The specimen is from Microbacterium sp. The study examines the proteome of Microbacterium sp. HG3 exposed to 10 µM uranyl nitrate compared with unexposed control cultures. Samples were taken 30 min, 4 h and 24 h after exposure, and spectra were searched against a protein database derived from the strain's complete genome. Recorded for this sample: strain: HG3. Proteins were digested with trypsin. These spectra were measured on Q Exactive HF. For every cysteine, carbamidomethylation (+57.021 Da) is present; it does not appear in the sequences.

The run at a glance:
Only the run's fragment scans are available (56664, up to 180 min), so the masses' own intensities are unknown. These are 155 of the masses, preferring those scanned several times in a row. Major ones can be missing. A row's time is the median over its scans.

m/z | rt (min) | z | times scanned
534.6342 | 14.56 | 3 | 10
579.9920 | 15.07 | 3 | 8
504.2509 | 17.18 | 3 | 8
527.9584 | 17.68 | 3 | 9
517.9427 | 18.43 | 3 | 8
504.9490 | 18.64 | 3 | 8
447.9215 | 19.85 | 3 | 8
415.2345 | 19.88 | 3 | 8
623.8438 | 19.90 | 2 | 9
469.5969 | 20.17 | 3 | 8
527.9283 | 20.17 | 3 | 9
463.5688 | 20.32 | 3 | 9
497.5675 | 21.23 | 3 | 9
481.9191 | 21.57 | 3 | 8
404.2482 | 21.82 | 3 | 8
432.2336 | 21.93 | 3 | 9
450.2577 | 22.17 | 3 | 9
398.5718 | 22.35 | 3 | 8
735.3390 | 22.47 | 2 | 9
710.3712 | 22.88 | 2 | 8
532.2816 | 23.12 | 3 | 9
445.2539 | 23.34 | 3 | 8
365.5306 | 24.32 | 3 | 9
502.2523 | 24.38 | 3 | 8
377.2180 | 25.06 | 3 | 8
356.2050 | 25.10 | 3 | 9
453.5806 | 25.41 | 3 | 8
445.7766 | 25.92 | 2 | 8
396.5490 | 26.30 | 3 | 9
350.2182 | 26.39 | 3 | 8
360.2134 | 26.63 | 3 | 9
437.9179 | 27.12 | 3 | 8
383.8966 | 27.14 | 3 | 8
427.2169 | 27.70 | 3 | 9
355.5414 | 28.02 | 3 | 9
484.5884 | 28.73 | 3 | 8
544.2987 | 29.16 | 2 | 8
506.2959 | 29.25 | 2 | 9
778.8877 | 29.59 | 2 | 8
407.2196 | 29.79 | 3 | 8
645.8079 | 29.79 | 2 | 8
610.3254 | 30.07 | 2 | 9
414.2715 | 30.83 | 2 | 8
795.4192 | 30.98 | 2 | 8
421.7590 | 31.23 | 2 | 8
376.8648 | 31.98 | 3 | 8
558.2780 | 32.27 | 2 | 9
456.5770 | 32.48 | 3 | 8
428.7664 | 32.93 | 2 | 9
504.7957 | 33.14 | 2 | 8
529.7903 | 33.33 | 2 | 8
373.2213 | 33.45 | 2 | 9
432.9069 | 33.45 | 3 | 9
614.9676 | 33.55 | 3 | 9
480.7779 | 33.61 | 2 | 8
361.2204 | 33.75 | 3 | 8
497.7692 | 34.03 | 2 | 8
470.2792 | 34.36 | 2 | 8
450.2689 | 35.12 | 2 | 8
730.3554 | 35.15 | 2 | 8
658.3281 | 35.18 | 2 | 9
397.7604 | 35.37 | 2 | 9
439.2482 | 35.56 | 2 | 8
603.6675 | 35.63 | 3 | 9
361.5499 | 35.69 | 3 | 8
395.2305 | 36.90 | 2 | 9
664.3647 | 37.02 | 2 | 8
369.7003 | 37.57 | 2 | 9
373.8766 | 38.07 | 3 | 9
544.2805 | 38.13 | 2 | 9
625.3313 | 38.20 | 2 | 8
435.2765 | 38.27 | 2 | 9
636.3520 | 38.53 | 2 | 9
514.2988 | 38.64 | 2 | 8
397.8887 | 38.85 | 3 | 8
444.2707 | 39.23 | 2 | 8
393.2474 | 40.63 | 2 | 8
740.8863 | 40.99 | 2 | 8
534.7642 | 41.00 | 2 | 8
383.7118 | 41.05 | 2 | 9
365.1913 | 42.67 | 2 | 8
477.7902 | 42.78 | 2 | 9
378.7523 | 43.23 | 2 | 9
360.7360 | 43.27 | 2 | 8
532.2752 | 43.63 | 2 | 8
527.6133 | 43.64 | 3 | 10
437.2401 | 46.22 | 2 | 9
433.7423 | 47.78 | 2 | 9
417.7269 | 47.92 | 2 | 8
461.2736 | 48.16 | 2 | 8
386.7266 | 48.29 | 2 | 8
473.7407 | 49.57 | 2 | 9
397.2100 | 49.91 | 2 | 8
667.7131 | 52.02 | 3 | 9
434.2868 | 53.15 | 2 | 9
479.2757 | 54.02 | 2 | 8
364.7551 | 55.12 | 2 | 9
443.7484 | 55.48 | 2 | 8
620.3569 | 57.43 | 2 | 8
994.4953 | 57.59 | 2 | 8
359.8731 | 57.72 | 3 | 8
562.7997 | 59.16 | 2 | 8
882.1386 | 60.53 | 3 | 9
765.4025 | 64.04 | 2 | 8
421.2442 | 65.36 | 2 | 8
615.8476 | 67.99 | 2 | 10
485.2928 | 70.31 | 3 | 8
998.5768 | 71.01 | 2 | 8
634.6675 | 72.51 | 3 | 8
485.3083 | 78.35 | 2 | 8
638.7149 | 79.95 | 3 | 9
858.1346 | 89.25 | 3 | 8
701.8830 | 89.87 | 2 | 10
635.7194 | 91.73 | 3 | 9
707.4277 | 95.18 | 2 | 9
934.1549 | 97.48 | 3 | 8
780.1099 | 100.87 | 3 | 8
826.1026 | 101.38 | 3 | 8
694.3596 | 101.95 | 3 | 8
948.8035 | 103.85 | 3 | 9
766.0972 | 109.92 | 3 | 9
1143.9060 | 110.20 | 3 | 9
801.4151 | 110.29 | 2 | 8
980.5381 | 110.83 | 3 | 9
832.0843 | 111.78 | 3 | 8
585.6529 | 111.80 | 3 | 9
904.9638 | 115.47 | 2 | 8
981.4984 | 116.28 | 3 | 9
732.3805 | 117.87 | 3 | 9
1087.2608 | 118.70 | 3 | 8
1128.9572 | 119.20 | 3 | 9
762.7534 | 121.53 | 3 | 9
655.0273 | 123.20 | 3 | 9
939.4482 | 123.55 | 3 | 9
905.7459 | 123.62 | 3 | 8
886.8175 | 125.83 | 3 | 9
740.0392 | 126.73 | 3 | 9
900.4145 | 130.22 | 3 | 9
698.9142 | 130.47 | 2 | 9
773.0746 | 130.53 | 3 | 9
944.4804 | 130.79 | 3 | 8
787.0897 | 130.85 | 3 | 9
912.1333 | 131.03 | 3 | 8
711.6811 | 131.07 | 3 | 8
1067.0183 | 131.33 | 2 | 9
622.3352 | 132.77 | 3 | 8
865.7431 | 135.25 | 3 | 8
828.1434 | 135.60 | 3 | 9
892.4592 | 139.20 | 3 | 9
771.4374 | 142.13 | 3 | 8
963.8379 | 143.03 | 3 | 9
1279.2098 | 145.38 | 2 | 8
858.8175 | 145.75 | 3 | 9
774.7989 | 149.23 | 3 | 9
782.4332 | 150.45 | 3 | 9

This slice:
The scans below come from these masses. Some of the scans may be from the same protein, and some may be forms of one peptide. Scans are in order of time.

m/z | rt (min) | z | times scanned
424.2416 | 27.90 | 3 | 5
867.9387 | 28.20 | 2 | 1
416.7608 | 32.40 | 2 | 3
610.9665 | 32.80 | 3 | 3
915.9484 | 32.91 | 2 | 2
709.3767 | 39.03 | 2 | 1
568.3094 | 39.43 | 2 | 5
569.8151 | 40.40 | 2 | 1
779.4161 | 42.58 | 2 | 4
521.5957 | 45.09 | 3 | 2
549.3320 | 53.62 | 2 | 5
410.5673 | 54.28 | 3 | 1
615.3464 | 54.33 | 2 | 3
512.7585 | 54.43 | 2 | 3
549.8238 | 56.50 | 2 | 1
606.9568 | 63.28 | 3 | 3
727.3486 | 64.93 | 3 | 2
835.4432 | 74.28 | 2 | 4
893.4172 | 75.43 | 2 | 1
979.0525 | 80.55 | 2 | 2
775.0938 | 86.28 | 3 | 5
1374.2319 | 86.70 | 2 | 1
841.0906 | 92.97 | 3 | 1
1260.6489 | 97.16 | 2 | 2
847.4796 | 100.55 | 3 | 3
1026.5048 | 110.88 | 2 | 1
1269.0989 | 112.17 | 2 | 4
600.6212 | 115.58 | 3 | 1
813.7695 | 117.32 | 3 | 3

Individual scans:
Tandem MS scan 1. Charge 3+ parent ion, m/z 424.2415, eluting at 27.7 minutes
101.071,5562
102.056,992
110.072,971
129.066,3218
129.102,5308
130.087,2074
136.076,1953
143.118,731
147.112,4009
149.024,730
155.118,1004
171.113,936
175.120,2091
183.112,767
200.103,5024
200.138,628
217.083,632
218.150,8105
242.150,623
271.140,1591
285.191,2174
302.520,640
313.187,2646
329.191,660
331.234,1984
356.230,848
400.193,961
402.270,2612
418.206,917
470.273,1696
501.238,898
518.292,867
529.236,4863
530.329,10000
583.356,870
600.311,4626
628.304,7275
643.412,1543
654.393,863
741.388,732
Peptide call: GADREVLGAAIAK
ID confidence: very strong
Competing matches: none found
Source protein: Putative NAD(P)H nitroreductase (ydjA, A0A4Y4B1I1, Microbacterium maritypicum)
Explained peaks:
- a2, 101.071
- E immonium, 102.056
- b2, 129.066
- y1-H2O, 129.102
- y1-NH3, 130.087
- internal-LG-CO, 143.118
- y1, 147.112
- internal-LG, 171.113
- internal-GAA, 200.103
- y2-H2O, 200.138
- y2, 218.150
- internal-LGA, 242.150
- internal-LGAA, 313.187
- y3, 331.234
- b4, 400.193
- y4, 402.270
- a5, 501.238
- b5, 529.236
- y6, 530.329
- a6, 600.311
- b6, 628.304
- y7, 643.412
- b7, 741.388

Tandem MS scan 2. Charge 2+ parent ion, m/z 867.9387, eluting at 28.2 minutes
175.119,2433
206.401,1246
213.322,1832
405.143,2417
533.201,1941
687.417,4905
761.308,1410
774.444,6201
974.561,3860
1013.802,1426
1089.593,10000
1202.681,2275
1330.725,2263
Peptide call: M(+15.99)EQQIDSLSPVTSKR
ID confidence: very strong
Competing matches: none found
Source protein: Polyribonucleotide nucleotidyltransferase (pnp, A0A4Y4B6L8, Microbacterium maritypicum)
Explained peaks:
- y1, 175.119
- b3, 405.143
- b4, 533.201
- y6, 687.417
- b6, 761.308
- y7, 774.444
- y9, 974.561
- y10, 1089.593
- y11, 1202.681
- y12, 1330.725

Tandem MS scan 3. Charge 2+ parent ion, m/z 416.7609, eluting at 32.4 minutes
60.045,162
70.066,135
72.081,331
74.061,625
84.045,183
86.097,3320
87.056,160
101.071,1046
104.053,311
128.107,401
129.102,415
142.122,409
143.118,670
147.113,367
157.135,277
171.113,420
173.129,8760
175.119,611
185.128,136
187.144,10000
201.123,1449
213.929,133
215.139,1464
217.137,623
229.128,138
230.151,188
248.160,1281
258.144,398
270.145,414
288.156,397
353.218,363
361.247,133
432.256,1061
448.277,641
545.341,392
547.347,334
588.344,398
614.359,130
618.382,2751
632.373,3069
Peptide call: TIAVSLTK
ID confidence: very strong
Competing matches: none found
Source protein: Fumarate hydratase class II (fumC, A0AAD3X3T4, Microbacterium maritypicum)
Explained peaks:
- S immonium, 60.045
- V immonium, 72.081
- a1, 74.061
- L/I immonium, 86.097
- y1-H2O, 129.102
- internal-AV-CO, 143.118
- y1, 147.113
- internal-IA-CO, 157.135
- internal-AV, 171.113
- internal-SL-CO, 173.129
- internal-IA, 185.128
- a2, 187.144
- internal-SL, 201.123
- b2, 215.139
- y2-H2O, 230.151
- y2, 248.160
- internal-AVS, 258.144
- y3, 361.247
- y4, 448.277
- y5, 547.347
- y6, 618.382

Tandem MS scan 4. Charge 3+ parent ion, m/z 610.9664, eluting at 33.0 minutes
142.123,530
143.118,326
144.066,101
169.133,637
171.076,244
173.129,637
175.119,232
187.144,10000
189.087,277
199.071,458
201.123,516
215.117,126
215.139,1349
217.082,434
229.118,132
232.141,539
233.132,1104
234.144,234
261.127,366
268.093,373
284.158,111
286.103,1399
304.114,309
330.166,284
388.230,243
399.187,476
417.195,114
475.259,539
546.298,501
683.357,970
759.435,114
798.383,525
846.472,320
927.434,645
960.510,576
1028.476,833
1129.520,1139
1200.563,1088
Peptide call: TIDTSLATTEDHASGVGR
ID confidence: very strong
Competing matches: none found
Explained peaks:
- internal-TS-H2O, 171.076
- internal-SL-CO, 173.129
- y1, 175.119
- a2, 187.144
- internal-TS, 189.087
- internal-DT-H2O, 199.071
- internal-SL, 201.123
- b2, 215.139
- internal-DT, 217.082
- internal-ID, 229.118
- y2, 232.141
- internal-DTS-H2O, 286.103
- internal-DTS, 304.114
- b3, 330.166
- y4, 388.230
- internal-IDTS, 417.195
- y5, 475.259
- y6, 546.298
- y7, 683.357
- y8, 798.383
- y9, 927.434
- y10, 1028.476
- y11, 1129.520
- y12, 1200.563

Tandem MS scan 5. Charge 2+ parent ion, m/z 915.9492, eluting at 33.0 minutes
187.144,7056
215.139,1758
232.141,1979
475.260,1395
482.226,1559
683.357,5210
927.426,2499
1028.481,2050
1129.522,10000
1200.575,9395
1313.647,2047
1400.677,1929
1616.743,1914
Same neutral mass as scan 4, at another charge and at about the same time. Shared peaks include scan 4's b2, y2, y5, y7, y9, y10 and y11.
Peptide call: TIDTSLATTEDHASGVGR
ID confidence: very strong
Competing matches: none found
Explained peaks:
- a2, 187.144
- b2, 215.139
- y2, 232.141
- y5, 475.260
- y7, 683.357
- y9, 927.426
- y10, 1028.481
- y11, 1129.522
- y13, 1313.647
- y14, 1400.677
- y16, 1616.743

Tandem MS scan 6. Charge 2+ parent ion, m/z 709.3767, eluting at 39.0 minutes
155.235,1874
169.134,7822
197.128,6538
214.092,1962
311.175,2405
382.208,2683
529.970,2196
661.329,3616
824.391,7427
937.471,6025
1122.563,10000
Peptide call: VPVNALYGAQ(+0.98)TQR
ID confidence: weak
Competing matches: VPVNALYGAQTQ(+0.98)R [weak]
Localization is not certain.
Source protein: Fumarate hydratase class II (fumC, A0AAD3X3T4, Microbacterium maritypicum)
Explained peaks for the leading candidate:
- a2, 169.134
- b2, 197.128
- internal-PVN, 311.175
- internal-PVNA, 382.208
- y6, 661.329
- y7, 824.391
- y8, 937.471
- y10, 1122.563

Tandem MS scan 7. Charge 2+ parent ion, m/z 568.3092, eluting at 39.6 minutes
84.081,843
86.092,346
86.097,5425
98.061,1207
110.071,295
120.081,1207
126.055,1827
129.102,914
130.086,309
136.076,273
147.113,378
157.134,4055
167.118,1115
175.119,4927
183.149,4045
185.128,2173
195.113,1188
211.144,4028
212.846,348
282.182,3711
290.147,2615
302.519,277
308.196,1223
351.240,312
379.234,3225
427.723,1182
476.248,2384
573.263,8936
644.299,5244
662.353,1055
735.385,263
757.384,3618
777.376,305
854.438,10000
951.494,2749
Peptide call: ALPPLAPGEDR
ID confidence: very strong
Competing matches: none found
Explained peaks:
- L/I immonium, 86.097
- a2, 157.134
- b2-H2O, 167.118
- y1, 175.119
- internal-LP-CO, 183.149
- b2, 185.128
- internal-PP, 195.113
- internal-LP, 211.144
- b3, 282.182
- y2, 290.147
- internal-LPP, 308.196
- a4, 351.240
- b4, 379.234
- y8++, 427.723
- y9++, 476.248
- y5, 573.263
- y6, 644.299
- y7, 757.384
- y8, 854.438
- y9, 951.494

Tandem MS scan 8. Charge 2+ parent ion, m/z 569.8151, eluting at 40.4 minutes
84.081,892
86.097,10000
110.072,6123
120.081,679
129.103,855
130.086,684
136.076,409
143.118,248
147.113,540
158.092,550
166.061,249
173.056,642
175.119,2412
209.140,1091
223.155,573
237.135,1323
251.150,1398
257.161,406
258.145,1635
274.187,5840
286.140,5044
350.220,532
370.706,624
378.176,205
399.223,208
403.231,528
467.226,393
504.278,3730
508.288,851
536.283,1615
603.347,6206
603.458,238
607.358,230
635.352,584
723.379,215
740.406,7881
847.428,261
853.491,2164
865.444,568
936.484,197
Peptide call: DGLLHVTEVR
ID confidence: very strong
Competing matches: none found
Source protein: Polyribonucleotide nucleotidyltransferase (pnp, A0A4Y4B6L8, Microbacterium maritypicum)
Explained peaks:
- L/I immonium, 86.097
- H immonium, 110.072
- y1-NH3, 158.092
- b2, 173.056
- y1, 175.119
- internal-HV-CO, 209.140
- internal-LH-CO, 223.155
- internal-HV, 237.135
- internal-LH, 251.150
- y2-NH3, 257.161
- a3, 258.145
- y2, 274.187
- b3, 286.140
- internal-LHV, 350.220
- y6++, 370.706
- b4, 399.223
- y3, 403.231
- internal-HVTE, 467.226
- y4, 504.278
- a5, 508.288
- b5, 536.283
- y5, 603.347
- a6, 607.358
- b6, 635.352
- y6-NH3, 723.379
- y6, 740.406
- b8-H2O, 847.428
- y7, 853.491
- b8, 865.444

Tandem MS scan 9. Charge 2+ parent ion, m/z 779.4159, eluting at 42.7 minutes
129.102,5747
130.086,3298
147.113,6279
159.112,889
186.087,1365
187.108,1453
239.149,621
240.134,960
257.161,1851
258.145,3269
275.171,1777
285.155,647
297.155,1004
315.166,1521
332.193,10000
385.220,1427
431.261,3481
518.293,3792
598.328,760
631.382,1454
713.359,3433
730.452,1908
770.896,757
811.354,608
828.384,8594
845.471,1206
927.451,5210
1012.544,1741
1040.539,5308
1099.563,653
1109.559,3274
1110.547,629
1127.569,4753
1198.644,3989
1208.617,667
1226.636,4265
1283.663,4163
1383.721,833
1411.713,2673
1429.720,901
Peptide call: RVENVDDVLSVGQK
ID confidence: very strong
Competing matches: none found
Source protein: Polyribonucleotide nucleotidyltransferase (pnp, A0A4Y4B6L8, Microbacterium maritypicum)
Explained peaks:
- y1-H2O, 129.102
- y1-NH3, 130.086
- y1, 147.113
- internal-SV-CO, 159.112
- internal-GQ, 186.087
- internal-SV, 187.108
- b2-NH3, 239.149
- y2-H2O, 257.161
- y2-NH3, 258.145
- y2, 275.171
- internal-VGQ, 285.155
- y3-NH3, 315.166
- y3, 332.193
- b3, 385.220
- y4, 431.261
- y5, 518.293
- b5, 598.328
- y6, 631.382
- b6, 713.359
- y7, 730.452
- parent-NH3++, 770.896
- b7-NH3, 811.354
- b7, 828.384
- y8, 845.471
- b8, 927.451
- a9, 1012.544
- b9, 1040.539
- b10-H2O, 1109.559
- b10-NH3, 1110.547
- b10, 1127.569
- a11, 1198.644
- b11-H2O, 1208.617
- b11, 1226.636
- b12, 1283.663
- y13-H2O, 1383.721
- b13, 1411.713

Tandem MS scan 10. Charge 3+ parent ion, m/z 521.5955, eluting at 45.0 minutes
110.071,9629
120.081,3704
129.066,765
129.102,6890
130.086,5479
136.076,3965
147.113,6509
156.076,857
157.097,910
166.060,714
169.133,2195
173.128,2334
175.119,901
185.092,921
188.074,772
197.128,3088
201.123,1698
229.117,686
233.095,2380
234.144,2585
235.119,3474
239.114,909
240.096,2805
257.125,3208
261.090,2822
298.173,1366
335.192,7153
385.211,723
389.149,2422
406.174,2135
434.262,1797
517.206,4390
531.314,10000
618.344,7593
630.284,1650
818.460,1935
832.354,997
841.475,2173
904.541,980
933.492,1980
Peptide call: MEQQIDSLSPVTSK
ID confidence: very strong
Competing matches: none found
Source protein: Polyribonucleotide nucleotidyltransferase (pnp, A0A4Y4B6L8, Microbacterium maritypicum)
Explained peaks:
- y1-H2O, 129.102
- y1-NH3, 130.086
- y1, 147.113
- internal-SP-CO, 157.097
- internal-PV-CO, 169.133
- internal-SL-CO, 173.128
- internal-SP, 185.092
- internal-PV, 197.128
- internal-SL, 201.123
- internal-ID, 229.117
- a2, 233.095
- y2, 234.144
- internal-QQ, 257.125
- b2, 261.090
- y3, 335.192
- b3, 389.149
- y4, 434.262
- b4, 517.206
- y5, 531.314
- y6, 618.344
- y8, 818.460
- b7, 832.354
- y9, 933.492

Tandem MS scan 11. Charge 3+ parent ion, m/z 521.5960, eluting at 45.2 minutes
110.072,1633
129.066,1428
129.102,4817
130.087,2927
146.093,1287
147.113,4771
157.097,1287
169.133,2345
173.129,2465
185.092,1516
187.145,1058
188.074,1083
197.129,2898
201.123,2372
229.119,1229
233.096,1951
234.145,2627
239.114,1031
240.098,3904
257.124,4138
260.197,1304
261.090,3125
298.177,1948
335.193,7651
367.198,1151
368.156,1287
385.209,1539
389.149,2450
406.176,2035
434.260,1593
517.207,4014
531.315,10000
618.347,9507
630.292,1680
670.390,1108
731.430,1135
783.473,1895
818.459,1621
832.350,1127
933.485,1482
The same precursor as scan 10 and at about the same time. Shared peaks include that scan's y1, y2, y3, y4, y5, y6, y8 and y9.
Peptide call: MEQQIDSLSPVTSK
ID confidence: very strong
Competing matches: none found
Source protein: Polyribonucleotide nucleotidyltransferase (pnp, A0A4Y4B6L8, Microbacterium maritypicum)
Explained peaks:
- y1-H2O, 129.102
- y1-NH3, 130.087
- y1, 147.113
- internal-SP-CO, 157.097
- internal-PV-CO, 169.133
- internal-SL-CO, 173.129
- internal-SP, 185.092
- internal-PV, 197.129
- internal-SL, 201.123
- internal-ID, 229.119
- a2, 233.096
- y2, 234.145
- internal-QQ, 257.124
- b2, 261.090
- internal-LSP, 298.177
- y3, 335.193
- internal-SLSP, 385.209
- b3, 389.149
- y4, 434.260
- b4, 517.207
- y5, 531.315
- y6, 618.347
- b5, 630.292
- y7, 731.430
- y8, 818.459
- b7, 832.350
- y9, 933.485

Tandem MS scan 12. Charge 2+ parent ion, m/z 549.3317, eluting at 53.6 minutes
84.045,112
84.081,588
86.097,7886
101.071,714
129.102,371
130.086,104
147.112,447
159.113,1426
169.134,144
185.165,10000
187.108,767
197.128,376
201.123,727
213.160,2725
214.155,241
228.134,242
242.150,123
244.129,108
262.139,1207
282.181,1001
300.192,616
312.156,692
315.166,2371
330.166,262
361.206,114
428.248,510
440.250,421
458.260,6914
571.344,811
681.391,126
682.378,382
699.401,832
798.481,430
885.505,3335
Peptide call: VISVQIPVDK
ID confidence: very strong
Competing matches: none found
Source protein: Polyribonucleotide nucleotidyltransferase (pnp, A0A4Y4B6L8, Microbacterium maritypicum)
Explained peaks:
- Q-NH3 immonium, 84.045
- K-NH3 immonium, 84.081
- L/I immonium, 86.097
- Q immonium, 101.071
- y1-H2O, 129.102
- y1-NH3, 130.086
- y1, 147.112
- internal-SV-CO, 159.113
- internal-PV-CO, 169.134
- a2, 185.165
- internal-SV, 187.108
- internal-PV, 197.128
- internal-IS, 201.123
- b2, 213.160
- internal-QI-CO, 214.155
- internal-VQ, 228.134
- internal-QI, 242.150
- y2-H2O, 244.129
- y2, 262.139
- b3-H2O, 282.181
- b3, 300.192
- internal-PVD, 312.156
- internal-SVQ, 315.166
- y3, 361.206
- internal-ISVQ, 428.248
- y4-H2O, 440.250
- y4, 458.260
- y5, 571.344
- y6-H2O, 681.391
- y6-NH3, 682.378
- y6, 699.401
- y8, 885.505

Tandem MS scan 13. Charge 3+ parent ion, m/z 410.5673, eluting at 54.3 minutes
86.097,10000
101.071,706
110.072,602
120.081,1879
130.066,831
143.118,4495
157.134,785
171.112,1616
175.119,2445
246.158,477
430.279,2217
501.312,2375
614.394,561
Peptide call: GLESTQIAALAR
ID confidence: very strong
Competing matches: none found
Source protein: Fumarate hydratase class II (fumC, A0AAD3X3T4, Microbacterium maritypicum)
Explained peaks:
- L/I immonium, 86.097
- Q immonium, 101.071
- a2, 143.118
- b2, 171.112
- y1, 175.119
- y2, 246.158
- y4, 430.279
- y5, 501.312
- y6, 614.394

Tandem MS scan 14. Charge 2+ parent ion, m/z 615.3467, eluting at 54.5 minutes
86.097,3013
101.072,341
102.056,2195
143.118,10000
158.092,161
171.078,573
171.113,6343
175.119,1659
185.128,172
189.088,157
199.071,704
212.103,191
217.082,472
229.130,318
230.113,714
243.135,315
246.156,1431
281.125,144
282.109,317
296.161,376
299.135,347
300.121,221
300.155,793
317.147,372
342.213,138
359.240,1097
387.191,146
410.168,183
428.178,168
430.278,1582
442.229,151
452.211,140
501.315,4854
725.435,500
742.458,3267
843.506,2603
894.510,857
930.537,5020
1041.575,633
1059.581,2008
Same neutral mass as scan 13, at another charge and at about the same time. Recurring here: scan 13's b2, y1, y2, y4 and y5.
Peptide call: GLESTQIAALAR
ID confidence: very strong
Competing matches: none found
Source protein: Fumarate hydratase class II (fumC, A0AAD3X3T4, Microbacterium maritypicum)
Explained peaks:
- L/I immonium, 86.097
- Q immonium, 101.072
- E immonium, 102.056
- a2, 143.118
- y1-NH3, 158.092
- internal-ST-H2O, 171.078
- b2, 171.113
- y1, 175.119
- internal-IA, 185.128
- internal-ST, 189.088
- internal-ES-H2O, 199.071
- internal-TQ-H2O, 212.103
- internal-ES, 217.082
- y2-NH3, 229.130
- internal-TQ, 230.113
- internal-LE, 243.135
- y2, 246.156
- internal-STQ-H2O, 299.135
- b3, 300.155
- internal-STQ, 317.147
- y3-NH3, 342.213
- y3, 359.240
- b4, 387.191
- y4, 430.278
- y5, 501.315
- y7-NH3, 725.435
- y7, 742.458
- y8, 843.506
- y9, 930.537
- y10-H2O, 1041.575
- y10, 1059.581

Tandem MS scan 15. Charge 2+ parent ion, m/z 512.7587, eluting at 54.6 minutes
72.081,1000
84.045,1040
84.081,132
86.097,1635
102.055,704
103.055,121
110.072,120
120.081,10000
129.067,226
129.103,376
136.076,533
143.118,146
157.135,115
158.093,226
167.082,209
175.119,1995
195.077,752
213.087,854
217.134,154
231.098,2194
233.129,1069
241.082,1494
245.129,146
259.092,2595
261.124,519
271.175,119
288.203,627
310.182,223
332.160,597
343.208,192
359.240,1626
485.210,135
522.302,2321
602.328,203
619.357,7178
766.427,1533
Peptide call: EEFPYAIR
ID confidence: very strong
Competing matches: none found
Source protein: Polyribonucleotide nucleotidyltransferase (pnp, A0A4Y4B6L8, Microbacterium maritypicum)
Explained peaks:
- E-H2O immonium, 84.045
- L/I immonium, 86.097
- a1, 102.055
- F immonium, 120.081
- Y immonium, 136.076
- y1-NH3, 158.093
- y1, 175.119
- internal-FP-CO, 217.134
- a2, 231.098
- internal-PY-CO, 233.129
- b2-H2O, 241.082
- internal-FP, 245.129
- b2, 259.092
- internal-PY, 261.124
- y2-NH3, 271.175
- y2, 288.203
- y5++, 310.182
- internal-PYA, 332.160
- y3, 359.240
- y4, 522.302
- y5-NH3, 602.328
- y5, 619.357
- y6, 766.427

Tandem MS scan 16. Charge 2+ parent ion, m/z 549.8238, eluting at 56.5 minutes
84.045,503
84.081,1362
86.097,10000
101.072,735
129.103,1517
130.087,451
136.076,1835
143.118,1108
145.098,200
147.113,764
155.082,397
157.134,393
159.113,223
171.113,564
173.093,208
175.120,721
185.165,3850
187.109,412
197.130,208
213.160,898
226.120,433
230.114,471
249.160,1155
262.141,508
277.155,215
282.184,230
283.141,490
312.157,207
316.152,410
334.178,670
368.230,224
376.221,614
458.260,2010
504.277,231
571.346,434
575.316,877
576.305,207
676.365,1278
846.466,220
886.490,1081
Compared with scan 12, this peptide measures about 0.98 Da heavier. The peaks in common include scan 12's b2, y1, y2, y4 and y5. Moved by the same mass: scan 12's y8 to 886.490.
Peptide call: VISVQ(+0.98)IPVDK
ID confidence: very strong
Competing matches: none found
Source protein: Polyribonucleotide nucleotidyltransferase (pnp, A0A4Y4B6L8, Microbacterium maritypicum)
Explained peaks:
- K-NH3 immonium, 84.081
- L/I immonium, 86.097
- y1-H2O, 129.103
- y1-NH3, 130.087
- y1, 147.113
- internal-SV-CO, 159.113
- a2, 185.165
- internal-SV, 187.109
- internal-PV, 197.130
- b2, 213.160
- y2, 262.141
- b3-H2O, 282.184
- internal-PVD, 312.157
- internal-SVQ(+0.98), 316.152
- y4, 458.260
- y5, 571.346
- y8, 886.490

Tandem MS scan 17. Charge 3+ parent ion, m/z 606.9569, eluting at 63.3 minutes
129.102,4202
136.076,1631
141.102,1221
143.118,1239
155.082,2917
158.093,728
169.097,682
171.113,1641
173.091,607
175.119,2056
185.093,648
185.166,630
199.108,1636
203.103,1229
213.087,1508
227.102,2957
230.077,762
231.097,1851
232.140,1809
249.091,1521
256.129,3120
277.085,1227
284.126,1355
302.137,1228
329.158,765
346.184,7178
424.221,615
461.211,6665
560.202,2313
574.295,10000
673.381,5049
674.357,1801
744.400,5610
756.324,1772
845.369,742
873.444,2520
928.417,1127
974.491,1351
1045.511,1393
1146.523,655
Peptide call: M(+15.99)EGPEITATEAVLDNGR
ID confidence: very strong
Competing matches: none found
Source protein: Polyribonucleotide nucleotidyltransferase (pnp, A0A4Y4B6L8, Microbacterium maritypicum)
Explained peaks:
- internal-AV-CO, 143.118
- internal-GP, 155.082
- y1-NH3, 158.093
- internal-AV, 171.113
- internal-TA, 173.091
- y1, 175.119
- internal-PE-CO, 199.108
- internal-TE-CO, 203.103
- b2-CH4SO, 213.087
- internal-PE, 227.102
- internal-DN, 230.077
- internal-TE, 231.097
- y2, 232.140
- a2, 249.091
- b2, 277.085
- internal-EGP, 284.126
- internal-ATE, 302.137
- y3-NH3, 329.158
- y3, 346.184
- y4, 461.211
- b5, 560.202
- y5, 574.295
- y7, 744.400
- b7-H2O, 756.324
- b8, 845.369
- y8, 873.444
- b9-H2O, 928.417
- y9, 974.491

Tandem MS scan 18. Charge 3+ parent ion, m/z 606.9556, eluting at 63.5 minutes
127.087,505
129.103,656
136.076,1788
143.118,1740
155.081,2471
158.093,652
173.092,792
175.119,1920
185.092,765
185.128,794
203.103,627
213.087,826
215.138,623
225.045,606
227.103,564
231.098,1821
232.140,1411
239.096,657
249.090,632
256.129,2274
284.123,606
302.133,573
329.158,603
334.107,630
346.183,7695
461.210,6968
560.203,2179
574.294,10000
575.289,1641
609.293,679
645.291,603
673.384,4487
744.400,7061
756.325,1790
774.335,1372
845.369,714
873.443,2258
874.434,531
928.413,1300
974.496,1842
The same precursor as scan 17 and at about the same time. The peaks in common include scan 17's y1, y2, y3, y4, y5, y7, y8 and y9.
Peptide call: M(+15.99)EGPEITATEAVLDNGR
ID confidence: very strong
Competing matches: none found
Source protein: Polyribonucleotide nucleotidyltransferase (pnp, A0A4Y4B6L8, Microbacterium maritypicum)
Explained peaks:
- internal-GP-CO, 127.087
- internal-GP, 155.081
- y1-NH3, 158.093
- internal-TA, 173.092
- y1, 175.119
- internal-TE-CO, 203.103
- b2-CH4SO, 213.087
- internal-IT, 215.138
- internal-PE, 227.103
- internal-TE, 231.098
- y2, 232.140
- a2, 249.090
- internal-EGP, 284.123
- internal-ATE, 302.133
- y3-NH3, 329.158
- b3, 334.107
- y3, 346.183
- y4, 461.210
- b5, 560.203
- y5, 574.294
- y7, 744.400
- b7-H2O, 756.325
- b7, 774.335
- b8, 845.369
- y8, 873.443
- b9-H2O, 928.413
- y9, 974.496

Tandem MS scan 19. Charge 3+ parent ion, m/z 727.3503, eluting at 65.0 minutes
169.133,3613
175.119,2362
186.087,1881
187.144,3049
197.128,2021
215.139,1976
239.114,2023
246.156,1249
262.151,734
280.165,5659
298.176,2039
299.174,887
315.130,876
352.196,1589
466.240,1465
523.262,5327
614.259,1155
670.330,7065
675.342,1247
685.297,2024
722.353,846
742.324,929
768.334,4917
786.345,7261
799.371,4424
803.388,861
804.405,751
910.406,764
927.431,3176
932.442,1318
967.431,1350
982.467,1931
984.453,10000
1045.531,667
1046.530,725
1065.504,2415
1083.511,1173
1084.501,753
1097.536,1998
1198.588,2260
Peptide call: THLM(+15.99)DATPVTLGQEFGGYAR
ID confidence: very strong
Competing matches: none found
Source protein: Fumarate hydratase class II (fumC, A0AAD3X3T4, Microbacterium maritypicum)
Explained peaks:
- internal-PV-CO, 169.133
- y1, 175.119
- internal-GQ, 186.087
- internal-TL-CO, 187.144
- internal-PV, 197.128
- internal-TL, 215.139
- b2, 239.114
- y2, 246.156
- internal-TPV-H2O, 280.165
- internal-TPV, 298.176
- internal-GQE, 315.130
- b3, 352.196
- y4, 466.240
- y5, 523.262
- b5, 614.259
- y6, 670.330
- b6, 685.297
- b7-H2O, 768.334
- b7, 786.345
- y7, 799.371
- y8-NH3, 910.406
- y8, 927.431
- y9-NH3, 967.431
- b9, 982.467
- y9, 984.453
- b10-H2O, 1065.504
- b10, 1083.511
- y10, 1097.536
- y11, 1198.588

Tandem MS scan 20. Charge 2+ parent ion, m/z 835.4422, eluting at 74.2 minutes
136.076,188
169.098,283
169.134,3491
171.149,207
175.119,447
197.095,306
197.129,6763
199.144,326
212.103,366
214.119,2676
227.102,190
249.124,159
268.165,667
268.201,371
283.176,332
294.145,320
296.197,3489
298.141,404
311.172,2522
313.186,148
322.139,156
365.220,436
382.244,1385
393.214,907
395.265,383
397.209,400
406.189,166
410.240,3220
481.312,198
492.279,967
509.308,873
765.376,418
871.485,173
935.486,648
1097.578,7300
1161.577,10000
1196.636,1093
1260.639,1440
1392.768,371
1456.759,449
Peptide call: VNPVVPEAVLM(+15.99)VCAR
ID confidence: very strong
Competing matches: none found
Source protein: Fumarate hydratase class II (fumC, A0AAD3X3T4, Microbacterium maritypicum)
Explained peaks:
- internal-PV-CO, 169.134
- internal-VV-CO, 171.149
- y1, 175.119
- b2-NH3, 197.095
- internal-PV, 197.129
- internal-VV, 199.144
- internal-NP, 212.103
- b2, 214.119
- internal-PE, 227.102
- a3, 283.176
- b3-NH3, 294.145
- internal-PVV, 296.197
- internal-PEA, 298.141
- b3, 311.172
- a4, 382.244
- b4-NH3, 393.214
- internal-VPEA, 397.209
- y3, 406.189
- b4, 410.240
- a5, 481.312
- b5-NH3, 492.279
- b5, 509.308
- y6, 765.376
- y8-CH4SO, 871.485
- y8, 935.486
- y10-CH4SO, 1097.578
- y10, 1161.577
- y11, 1260.639
- y13-CH4SO, 1392.768
- y13, 1456.759

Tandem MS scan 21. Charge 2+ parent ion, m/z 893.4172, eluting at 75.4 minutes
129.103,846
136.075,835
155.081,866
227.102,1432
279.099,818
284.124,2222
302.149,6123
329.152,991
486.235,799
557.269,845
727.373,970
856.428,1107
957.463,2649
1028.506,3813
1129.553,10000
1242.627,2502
Peptide call: MEGPEITATEAVLDN(-17.03)GR
ID confidence: moderate
Competing matches: none found
Source protein: Polyribonucleotide nucleotidyltransferase (pnp, A0A4Y4B6L8, Microbacterium maritypicum), if the peptide is right
Explained peaks:
- internal-GP, 155.081
- internal-PE, 227.102
- internal-EGP, 284.124
- y3, 329.152
- y5, 557.269
- y7, 727.373
- y8, 856.428
- y9, 957.463
- y10, 1028.506
- y11, 1129.553
- y12, 1242.627

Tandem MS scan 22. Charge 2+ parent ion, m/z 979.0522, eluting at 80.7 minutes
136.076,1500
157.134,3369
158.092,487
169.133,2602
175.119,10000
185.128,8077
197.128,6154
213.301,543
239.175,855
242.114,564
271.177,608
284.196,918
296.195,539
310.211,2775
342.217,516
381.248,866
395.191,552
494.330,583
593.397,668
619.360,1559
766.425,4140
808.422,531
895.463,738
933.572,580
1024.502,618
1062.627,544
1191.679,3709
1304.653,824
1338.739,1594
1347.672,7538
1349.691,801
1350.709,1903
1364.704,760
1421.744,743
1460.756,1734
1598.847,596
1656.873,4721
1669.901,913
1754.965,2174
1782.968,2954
Compared with scan 15, this peptide measures about 932.59 Da heavier. Shared peaks include scan 15's y1, y5 and y6. Shifted by that mass: that scan's b2 to 1191.679 (b11 here).
Peptide call: ALVPVLPSREEFPYAIR
ID confidence: very strong
Competing matches: none found
Source protein: Polyribonucleotide nucleotidyltransferase (pnp, A0A4Y4B6L8, Microbacterium maritypicum)
Explained peaks:
- Y immonium, 136.076
- a2, 157.134
- y1-NH3, 158.092
- internal-VP-CO, 169.133
- y1, 175.119
- b2, 185.128
- internal-VP, 197.128
- y2-NH3, 271.177
- b3, 284.196
- internal-VPV, 296.195
- internal-LVP, 310.211
- y3-NH3, 342.217
- b4, 381.248
- b6, 593.397
- y5, 619.360
- y6, 766.425
- y7, 895.463
- b9, 933.572
- y8, 1024.502
- b10, 1062.627
- b11, 1191.679
- b12, 1338.739
- y11-NH3, 1347.672
- y11, 1364.704
- y12-NH3, 1460.756
- b14, 1598.847
- y14-NH3, 1656.873
- b15, 1669.901
- y15-H2O, 1754.965
- b16, 1782.968

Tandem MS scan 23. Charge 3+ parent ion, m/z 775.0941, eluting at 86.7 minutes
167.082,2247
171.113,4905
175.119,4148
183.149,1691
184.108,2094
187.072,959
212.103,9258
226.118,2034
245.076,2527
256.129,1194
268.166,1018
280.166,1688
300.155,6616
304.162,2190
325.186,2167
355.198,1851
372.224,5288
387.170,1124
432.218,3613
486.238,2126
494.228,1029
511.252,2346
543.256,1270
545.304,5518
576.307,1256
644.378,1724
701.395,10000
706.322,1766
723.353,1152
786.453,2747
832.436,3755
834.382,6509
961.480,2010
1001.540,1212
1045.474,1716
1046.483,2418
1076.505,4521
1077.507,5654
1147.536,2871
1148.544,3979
Peptide call: VAEVPLGGTAVGTGINTPLGFPQK
ID confidence: strong
Competing matches: none found
Source protein: Fumarate hydratase class II (fumC, A0AAD3X3T4, Microbacterium maritypicum)
Explained peaks:
- b2, 171.113
- b3, 300.155
- y3-NH3, 355.198
- y3, 372.224
- y7, 786.453
- y9, 1001.540

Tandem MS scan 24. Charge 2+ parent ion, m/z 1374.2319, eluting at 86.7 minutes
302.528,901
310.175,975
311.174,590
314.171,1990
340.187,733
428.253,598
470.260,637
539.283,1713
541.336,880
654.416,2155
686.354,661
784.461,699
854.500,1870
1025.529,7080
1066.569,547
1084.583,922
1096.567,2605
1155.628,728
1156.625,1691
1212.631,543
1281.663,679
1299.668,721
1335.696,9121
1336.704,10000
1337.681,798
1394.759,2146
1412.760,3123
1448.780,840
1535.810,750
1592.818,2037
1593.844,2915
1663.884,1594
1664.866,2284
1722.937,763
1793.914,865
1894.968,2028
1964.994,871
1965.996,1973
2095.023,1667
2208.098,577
Peptide call: VKAELIEATEAGSLPAAAPLEFSAAYK
ID confidence: very strong
Competing matches: none found
Source protein: Polyribonucleotide nucleotidyltransferase (pnp, A0A4Y4B6L8, Microbacterium maritypicum)
Explained peaks:
- y2, 310.175
- internal-AEL, 314.171
- internal-PLE, 340.187
- b4, 428.253
- y5, 539.283
- b5, 541.336
- b6, 654.416
- y6, 686.354
- b8, 854.500
- y9, 1025.529
- b10-H2O, 1066.569
- b10, 1084.583
- y10, 1096.567
- b11, 1155.628
- b12, 1212.631
- b13-H2O, 1281.663
- b13, 1299.668
- y13, 1335.696
- y13 13C, 1336.704
- b14-H2O, 1394.759
- b14, 1412.760
- y14, 1448.780
- y15, 1535.810
- y16, 1592.818
- y17, 1663.884
- b18, 1722.937
- y20, 1964.994
- y20 13C, 1965.996

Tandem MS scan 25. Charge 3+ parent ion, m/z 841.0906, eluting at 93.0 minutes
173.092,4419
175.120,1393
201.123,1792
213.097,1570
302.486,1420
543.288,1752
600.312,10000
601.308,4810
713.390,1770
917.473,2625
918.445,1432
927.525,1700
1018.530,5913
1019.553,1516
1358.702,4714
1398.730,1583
Peptide call: TAVDDVSFTVQPGSVTGFLGPNGAGK
ID confidence: strong
Competing matches: none found
Explained peaks:
- b2, 173.092
- internal-TV, 201.123
- y6, 543.288
- y7, 600.312
- y8, 713.390
- y10, 917.473
- y11, 1018.530
- y15, 1358.702

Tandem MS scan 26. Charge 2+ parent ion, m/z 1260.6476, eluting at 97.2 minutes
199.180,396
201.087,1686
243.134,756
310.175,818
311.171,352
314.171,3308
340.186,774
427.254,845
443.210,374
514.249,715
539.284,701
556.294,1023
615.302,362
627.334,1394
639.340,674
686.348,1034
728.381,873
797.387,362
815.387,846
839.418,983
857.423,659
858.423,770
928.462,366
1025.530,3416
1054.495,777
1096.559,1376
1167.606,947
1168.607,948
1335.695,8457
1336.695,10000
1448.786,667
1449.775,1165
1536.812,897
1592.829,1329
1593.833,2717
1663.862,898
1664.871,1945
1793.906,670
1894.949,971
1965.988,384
Against scan 24, this peptide measures about 227.17 Da lighter. Recurring here: scan 24's y2, y5, y6, y9, y10, y13, y14 and y17. Shifted by that mass: scan 24's b4 to 201.087 (b2 here), b5 to 314.171 (b3 here), b6 to 427.254 (b4 here), b8 to 627.334 (b6 here), b10 to 857.423 (b8 here).
Peptide call: AELIEATEAGSLPAAAPLEFSAAYK
ID confidence: very strong
Competing matches: none found
Source protein: Polyribonucleotide nucleotidyltransferase (pnp, A0A4Y4B6L8, Microbacterium maritypicum)
Explained peaks:
- b2, 201.087
- internal-EL, 243.134
- y2, 310.175
- internal-PAAA, 311.171
- b3, 314.171
- internal-PLE, 340.186
- b4, 427.254
- y5, 539.284
- b5, 556.294
- b6, 627.334
- y6, 686.348
- b7, 728.381
- y7-H2O, 797.387
- y7, 815.387
- b8-H2O, 839.418
- b8, 857.423
- b9, 928.462
- y9, 1025.530
- b11-H2O, 1054.495
- y10, 1096.559
- y11, 1167.606
- y11 13C, 1168.607
- y13, 1335.695
- y13 13C, 1336.695
- y14, 1448.786
- b17, 1592.829
- y17, 1663.862

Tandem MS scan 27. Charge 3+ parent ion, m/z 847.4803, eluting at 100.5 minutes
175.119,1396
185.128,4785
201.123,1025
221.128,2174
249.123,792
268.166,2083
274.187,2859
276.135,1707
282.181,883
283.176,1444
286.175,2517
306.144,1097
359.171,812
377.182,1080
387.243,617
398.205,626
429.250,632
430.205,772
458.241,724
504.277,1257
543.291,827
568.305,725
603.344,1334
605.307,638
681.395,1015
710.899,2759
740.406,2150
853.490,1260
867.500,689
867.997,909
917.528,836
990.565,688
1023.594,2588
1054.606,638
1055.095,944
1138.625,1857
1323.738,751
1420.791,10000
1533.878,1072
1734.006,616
Relative to scan 8, the neutral mass is about 1401.80 Da heavier. Recurring here: that scan's y1, y2, y4, y5, y6 and y7.
Peptide call: IATFGAFVSLLPGKDGLLHVTEVR
ID confidence: very strong
Competing matches: none found
Source protein: Polyribonucleotide nucleotidyltransferase (pnp, A0A4Y4B6L8, Microbacterium maritypicum)
Explained peaks:
- y1, 175.119
- b2, 185.128
- internal-SL, 201.123
- internal-TF-CO, 221.128
- internal-TF, 249.123
- b3-H2O, 268.166
- y2, 274.187
- internal-FGA, 276.135
- internal-PGK, 283.176
- b3, 286.175
- internal-TFG, 306.144
- internal-ATFG, 377.182
- internal-PGKD, 398.205
- y4, 504.277
- b6-H2O, 543.291
- internal-PGKDGL, 568.305
- y5, 603.344
- y13++, 710.899
- y6, 740.406
- y7, 853.490
- y16++, 867.500
- y16++ 13C, 867.997
- y18++, 990.565
- y9, 1023.594
- y20++, 1054.606
- y10, 1138.625
- y12, 1323.738
- y13, 1420.791
- y14, 1533.878
- y16, 1734.006

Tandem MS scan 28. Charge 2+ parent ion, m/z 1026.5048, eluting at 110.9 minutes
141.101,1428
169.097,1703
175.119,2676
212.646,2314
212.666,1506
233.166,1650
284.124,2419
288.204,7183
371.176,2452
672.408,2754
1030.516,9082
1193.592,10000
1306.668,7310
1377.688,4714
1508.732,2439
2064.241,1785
Peptide call: LFDPAMALYGGEDGLDIVR
ID confidence: strong
Competing matches: none found
Source protein: Release factor glutamine methyltransferase (prmC, A0AAJ5SLZ5, Microbacterium maritypicum)
Explained peaks:
- internal-PA-CO, 141.101
- internal-PA, 169.097
- y1, 175.119
- a2, 233.166
- internal-DPA, 284.124
- internal-PAMA, 371.176
- y6, 672.408
- y10, 1030.516
- y11, 1193.592
- y12, 1306.668
- y13, 1377.688
- y14, 1508.732

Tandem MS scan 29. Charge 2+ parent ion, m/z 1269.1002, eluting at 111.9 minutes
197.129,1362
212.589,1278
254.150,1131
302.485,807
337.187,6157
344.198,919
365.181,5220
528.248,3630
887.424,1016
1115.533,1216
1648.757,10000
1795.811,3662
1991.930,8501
Peptide call: EPGVYPVFPAYSDEVYSFVSER
ID confidence: weak
Competing matches: none found
Source protein: Polyribonucleotide nucleotidyltransferase (pnp, A0A4Y4B6L8, Microbacterium maritypicum), if the peptide is right
Explained peaks:
- internal-PV, 197.129
- internal-PGV, 254.150
- internal-PVF, 344.198
- b4-H2O, 365.181
- b5-H2O, 528.248
- y7, 887.424
- y9, 1115.533
- y14, 1648.757
- y15, 1795.811
- y17, 1991.930

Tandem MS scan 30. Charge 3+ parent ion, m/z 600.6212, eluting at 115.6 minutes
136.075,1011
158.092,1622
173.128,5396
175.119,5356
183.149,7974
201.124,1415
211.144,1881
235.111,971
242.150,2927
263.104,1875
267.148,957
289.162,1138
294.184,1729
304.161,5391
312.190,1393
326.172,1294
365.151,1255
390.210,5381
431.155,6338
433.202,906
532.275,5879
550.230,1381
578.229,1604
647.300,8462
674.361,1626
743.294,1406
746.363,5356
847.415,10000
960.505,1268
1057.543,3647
Peptide call: EGFDFFPLTVDVEER
ID confidence: very strong
Competing matches: none found
Source protein: Polyribonucleotide nucleotidyltransferase (pnp, A0A4Y4B6L8, Microbacterium maritypicum)
Explained peaks:
- y1-NH3, 158.092
- internal-TV-CO, 173.128
- y1, 175.119
- internal-PL-CO, 183.149
- internal-TV, 201.124
- internal-PL, 211.144
- internal-FD, 263.104
- internal-PLT-H2O, 294.184
- y2, 304.161
- internal-PLT, 312.190
- b4-H2O, 431.155
- y3, 433.202
- y4, 532.275
- b5-H2O, 578.229
- y5, 647.300
- b6, 743.294
- y6, 746.363
- y7, 847.415
- y8, 960.505
- y9, 1057.543

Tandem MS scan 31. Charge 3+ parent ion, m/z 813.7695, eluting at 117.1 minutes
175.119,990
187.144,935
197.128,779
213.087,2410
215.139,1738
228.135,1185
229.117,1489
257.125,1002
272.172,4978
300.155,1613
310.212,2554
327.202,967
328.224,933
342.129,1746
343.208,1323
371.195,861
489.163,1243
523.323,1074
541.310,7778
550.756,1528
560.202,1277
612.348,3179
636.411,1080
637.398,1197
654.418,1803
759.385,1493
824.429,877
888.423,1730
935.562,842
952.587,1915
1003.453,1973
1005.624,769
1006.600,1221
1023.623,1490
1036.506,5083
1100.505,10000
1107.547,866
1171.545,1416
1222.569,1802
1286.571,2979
Peptide call: LTILNVLNSAIDAPDEM(+15.99)APTAPR as its M+1 isotope
ID confidence: strong
Competing matches: LTILNVLN(+0.98)SAIDAPDEM(+15.99)APTAPR [very weak]
A deamidated peptide is hard to tell from a heavier isotope of the unmodified one.
Source protein: a variant or close relative of Polyribonucleotide nucleotidyltransferase (pnp, A0A4Y4B6L8, Microbacterium maritypicum)
Explained peaks for the leading candidate:
- y1, 175.119
- a2, 187.144
- b2-H2O, 197.128
- internal-PD, 213.087
- b2, 215.139
- internal-LN, 228.135
- internal-ID, 229.117
- y2, 272.172
- internal-AID, 300.155
- b3-H2O, 310.212
- internal-LNV, 327.202
- b3, 328.224
- internal-PDE, 342.129
- y3, 343.208
- internal-AIDA, 371.195
- internal-PDEM(+15.99), 489.163
- y5, 541.310
- y10++, 550.756
- internal-PDEM(+15.99)A, 560.202
- y6, 612.348
- b6-H2O, 636.411
- b6-NH3, 637.398
- b6, 654.418
- y7, 759.385
- y8-CH4SO, 824.429
- y8, 888.423
- y9, 1003.453
- y10-CH4SO, 1036.506
- y10, 1100.505
- y11-CH4SO, 1107.547
- y11, 1171.545
- y12-CH4SO, 1222.569
- y12, 1286.571

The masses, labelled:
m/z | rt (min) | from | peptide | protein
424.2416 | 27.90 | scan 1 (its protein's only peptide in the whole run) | GADREVLGAAIAK | ydjA (rests on one peptide)
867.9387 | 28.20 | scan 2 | M(+15.99)EQQIDSLSPVTSKR | pnp
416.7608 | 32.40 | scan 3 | TIAVSLTK | fumC
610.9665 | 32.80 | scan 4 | TIDTSLATTEDHASGVGR | -
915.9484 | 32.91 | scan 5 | TIDTSLATTEDHASGVGR | -
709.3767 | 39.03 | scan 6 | VPVNALYGAQ(+0.98)TQR (site uncertain) | fumC
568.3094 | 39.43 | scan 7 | ALPPLAPGEDR | -
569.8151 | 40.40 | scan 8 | DGLLHVTEVR | pnp
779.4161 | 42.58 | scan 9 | RVENVDDVLSVGQK | pnp
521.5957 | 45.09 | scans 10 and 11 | MEQQIDSLSPVTSK | pnp
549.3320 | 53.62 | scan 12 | VISVQIPVDK | pnp
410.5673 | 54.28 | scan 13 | GLESTQIAALAR | fumC
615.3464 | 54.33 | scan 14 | GLESTQIAALAR | fumC
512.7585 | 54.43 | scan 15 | EEFPYAIR | pnp
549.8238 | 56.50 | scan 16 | VISVQ(+0.98)IPVDK | pnp
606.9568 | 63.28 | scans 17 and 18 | M(+15.99)EGPEITATEAVLDNGR | pnp
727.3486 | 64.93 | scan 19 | THLM(+15.99)DATPVTLGQEFGGYAR | fumC
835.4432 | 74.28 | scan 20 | VNPVVPEAVLM(+15.99)VCAR | fumC
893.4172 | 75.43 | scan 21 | MEGPEITATEAVLDN(-17.03)GR (uncertain) | pnp, if the peptide is right
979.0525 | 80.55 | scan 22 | ALVPVLPSREEFPYAIR | pnp
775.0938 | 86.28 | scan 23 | VAEVPLGGTAVGTGINTPLGFPQK | fumC
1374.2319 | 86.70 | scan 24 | VKAELIEATEAGSLPAAAPLEFSAAYK | pnp
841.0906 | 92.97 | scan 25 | TAVDDVSFTVQPGSVTGFLGPNGAGK | -
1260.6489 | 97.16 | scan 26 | AELIEATEAGSLPAAAPLEFSAAYK | pnp
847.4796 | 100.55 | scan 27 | IATFGAFVSLLPGKDGLLHVTEVR | pnp
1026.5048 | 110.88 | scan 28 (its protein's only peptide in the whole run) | LFDPAMALYGGEDGLDIVR | prmC (rests on one peptide)
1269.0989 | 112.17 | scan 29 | EPGVYPVFPAYSDEVYSFVSER (uncertain) | pnp, if the peptide is right
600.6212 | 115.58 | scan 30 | EGFDFFPLTVDVEER | pnp
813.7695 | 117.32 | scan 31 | LTILNVLNSAIDAPDEM(+15.99)APTAPR as its M+1 isotope | a variant or close relative of pnp

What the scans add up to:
- Scans 2, 8, 9, 10, 11, 12, 15, 16, 17, 18, 22, 24, 26, 27, 30 and 31: 13 peptides of Polyribonucleotide nucleotidyltransferase (pnp, A0A4Y4B6L8, Microbacterium maritypicum) or of its close relatives. Scans 21 and 29 may belong here too.
- Scans 3, 6, 13, 14, 19, 20 and 23: 6 peptides of Fumarate hydratase class II (fumC, A0AAD3X3T4, Microbacterium maritypicum). These scans cover residues 18-30, 41-52, 183-202, 218-241, 279-286 and 321-335 of its 464 residues.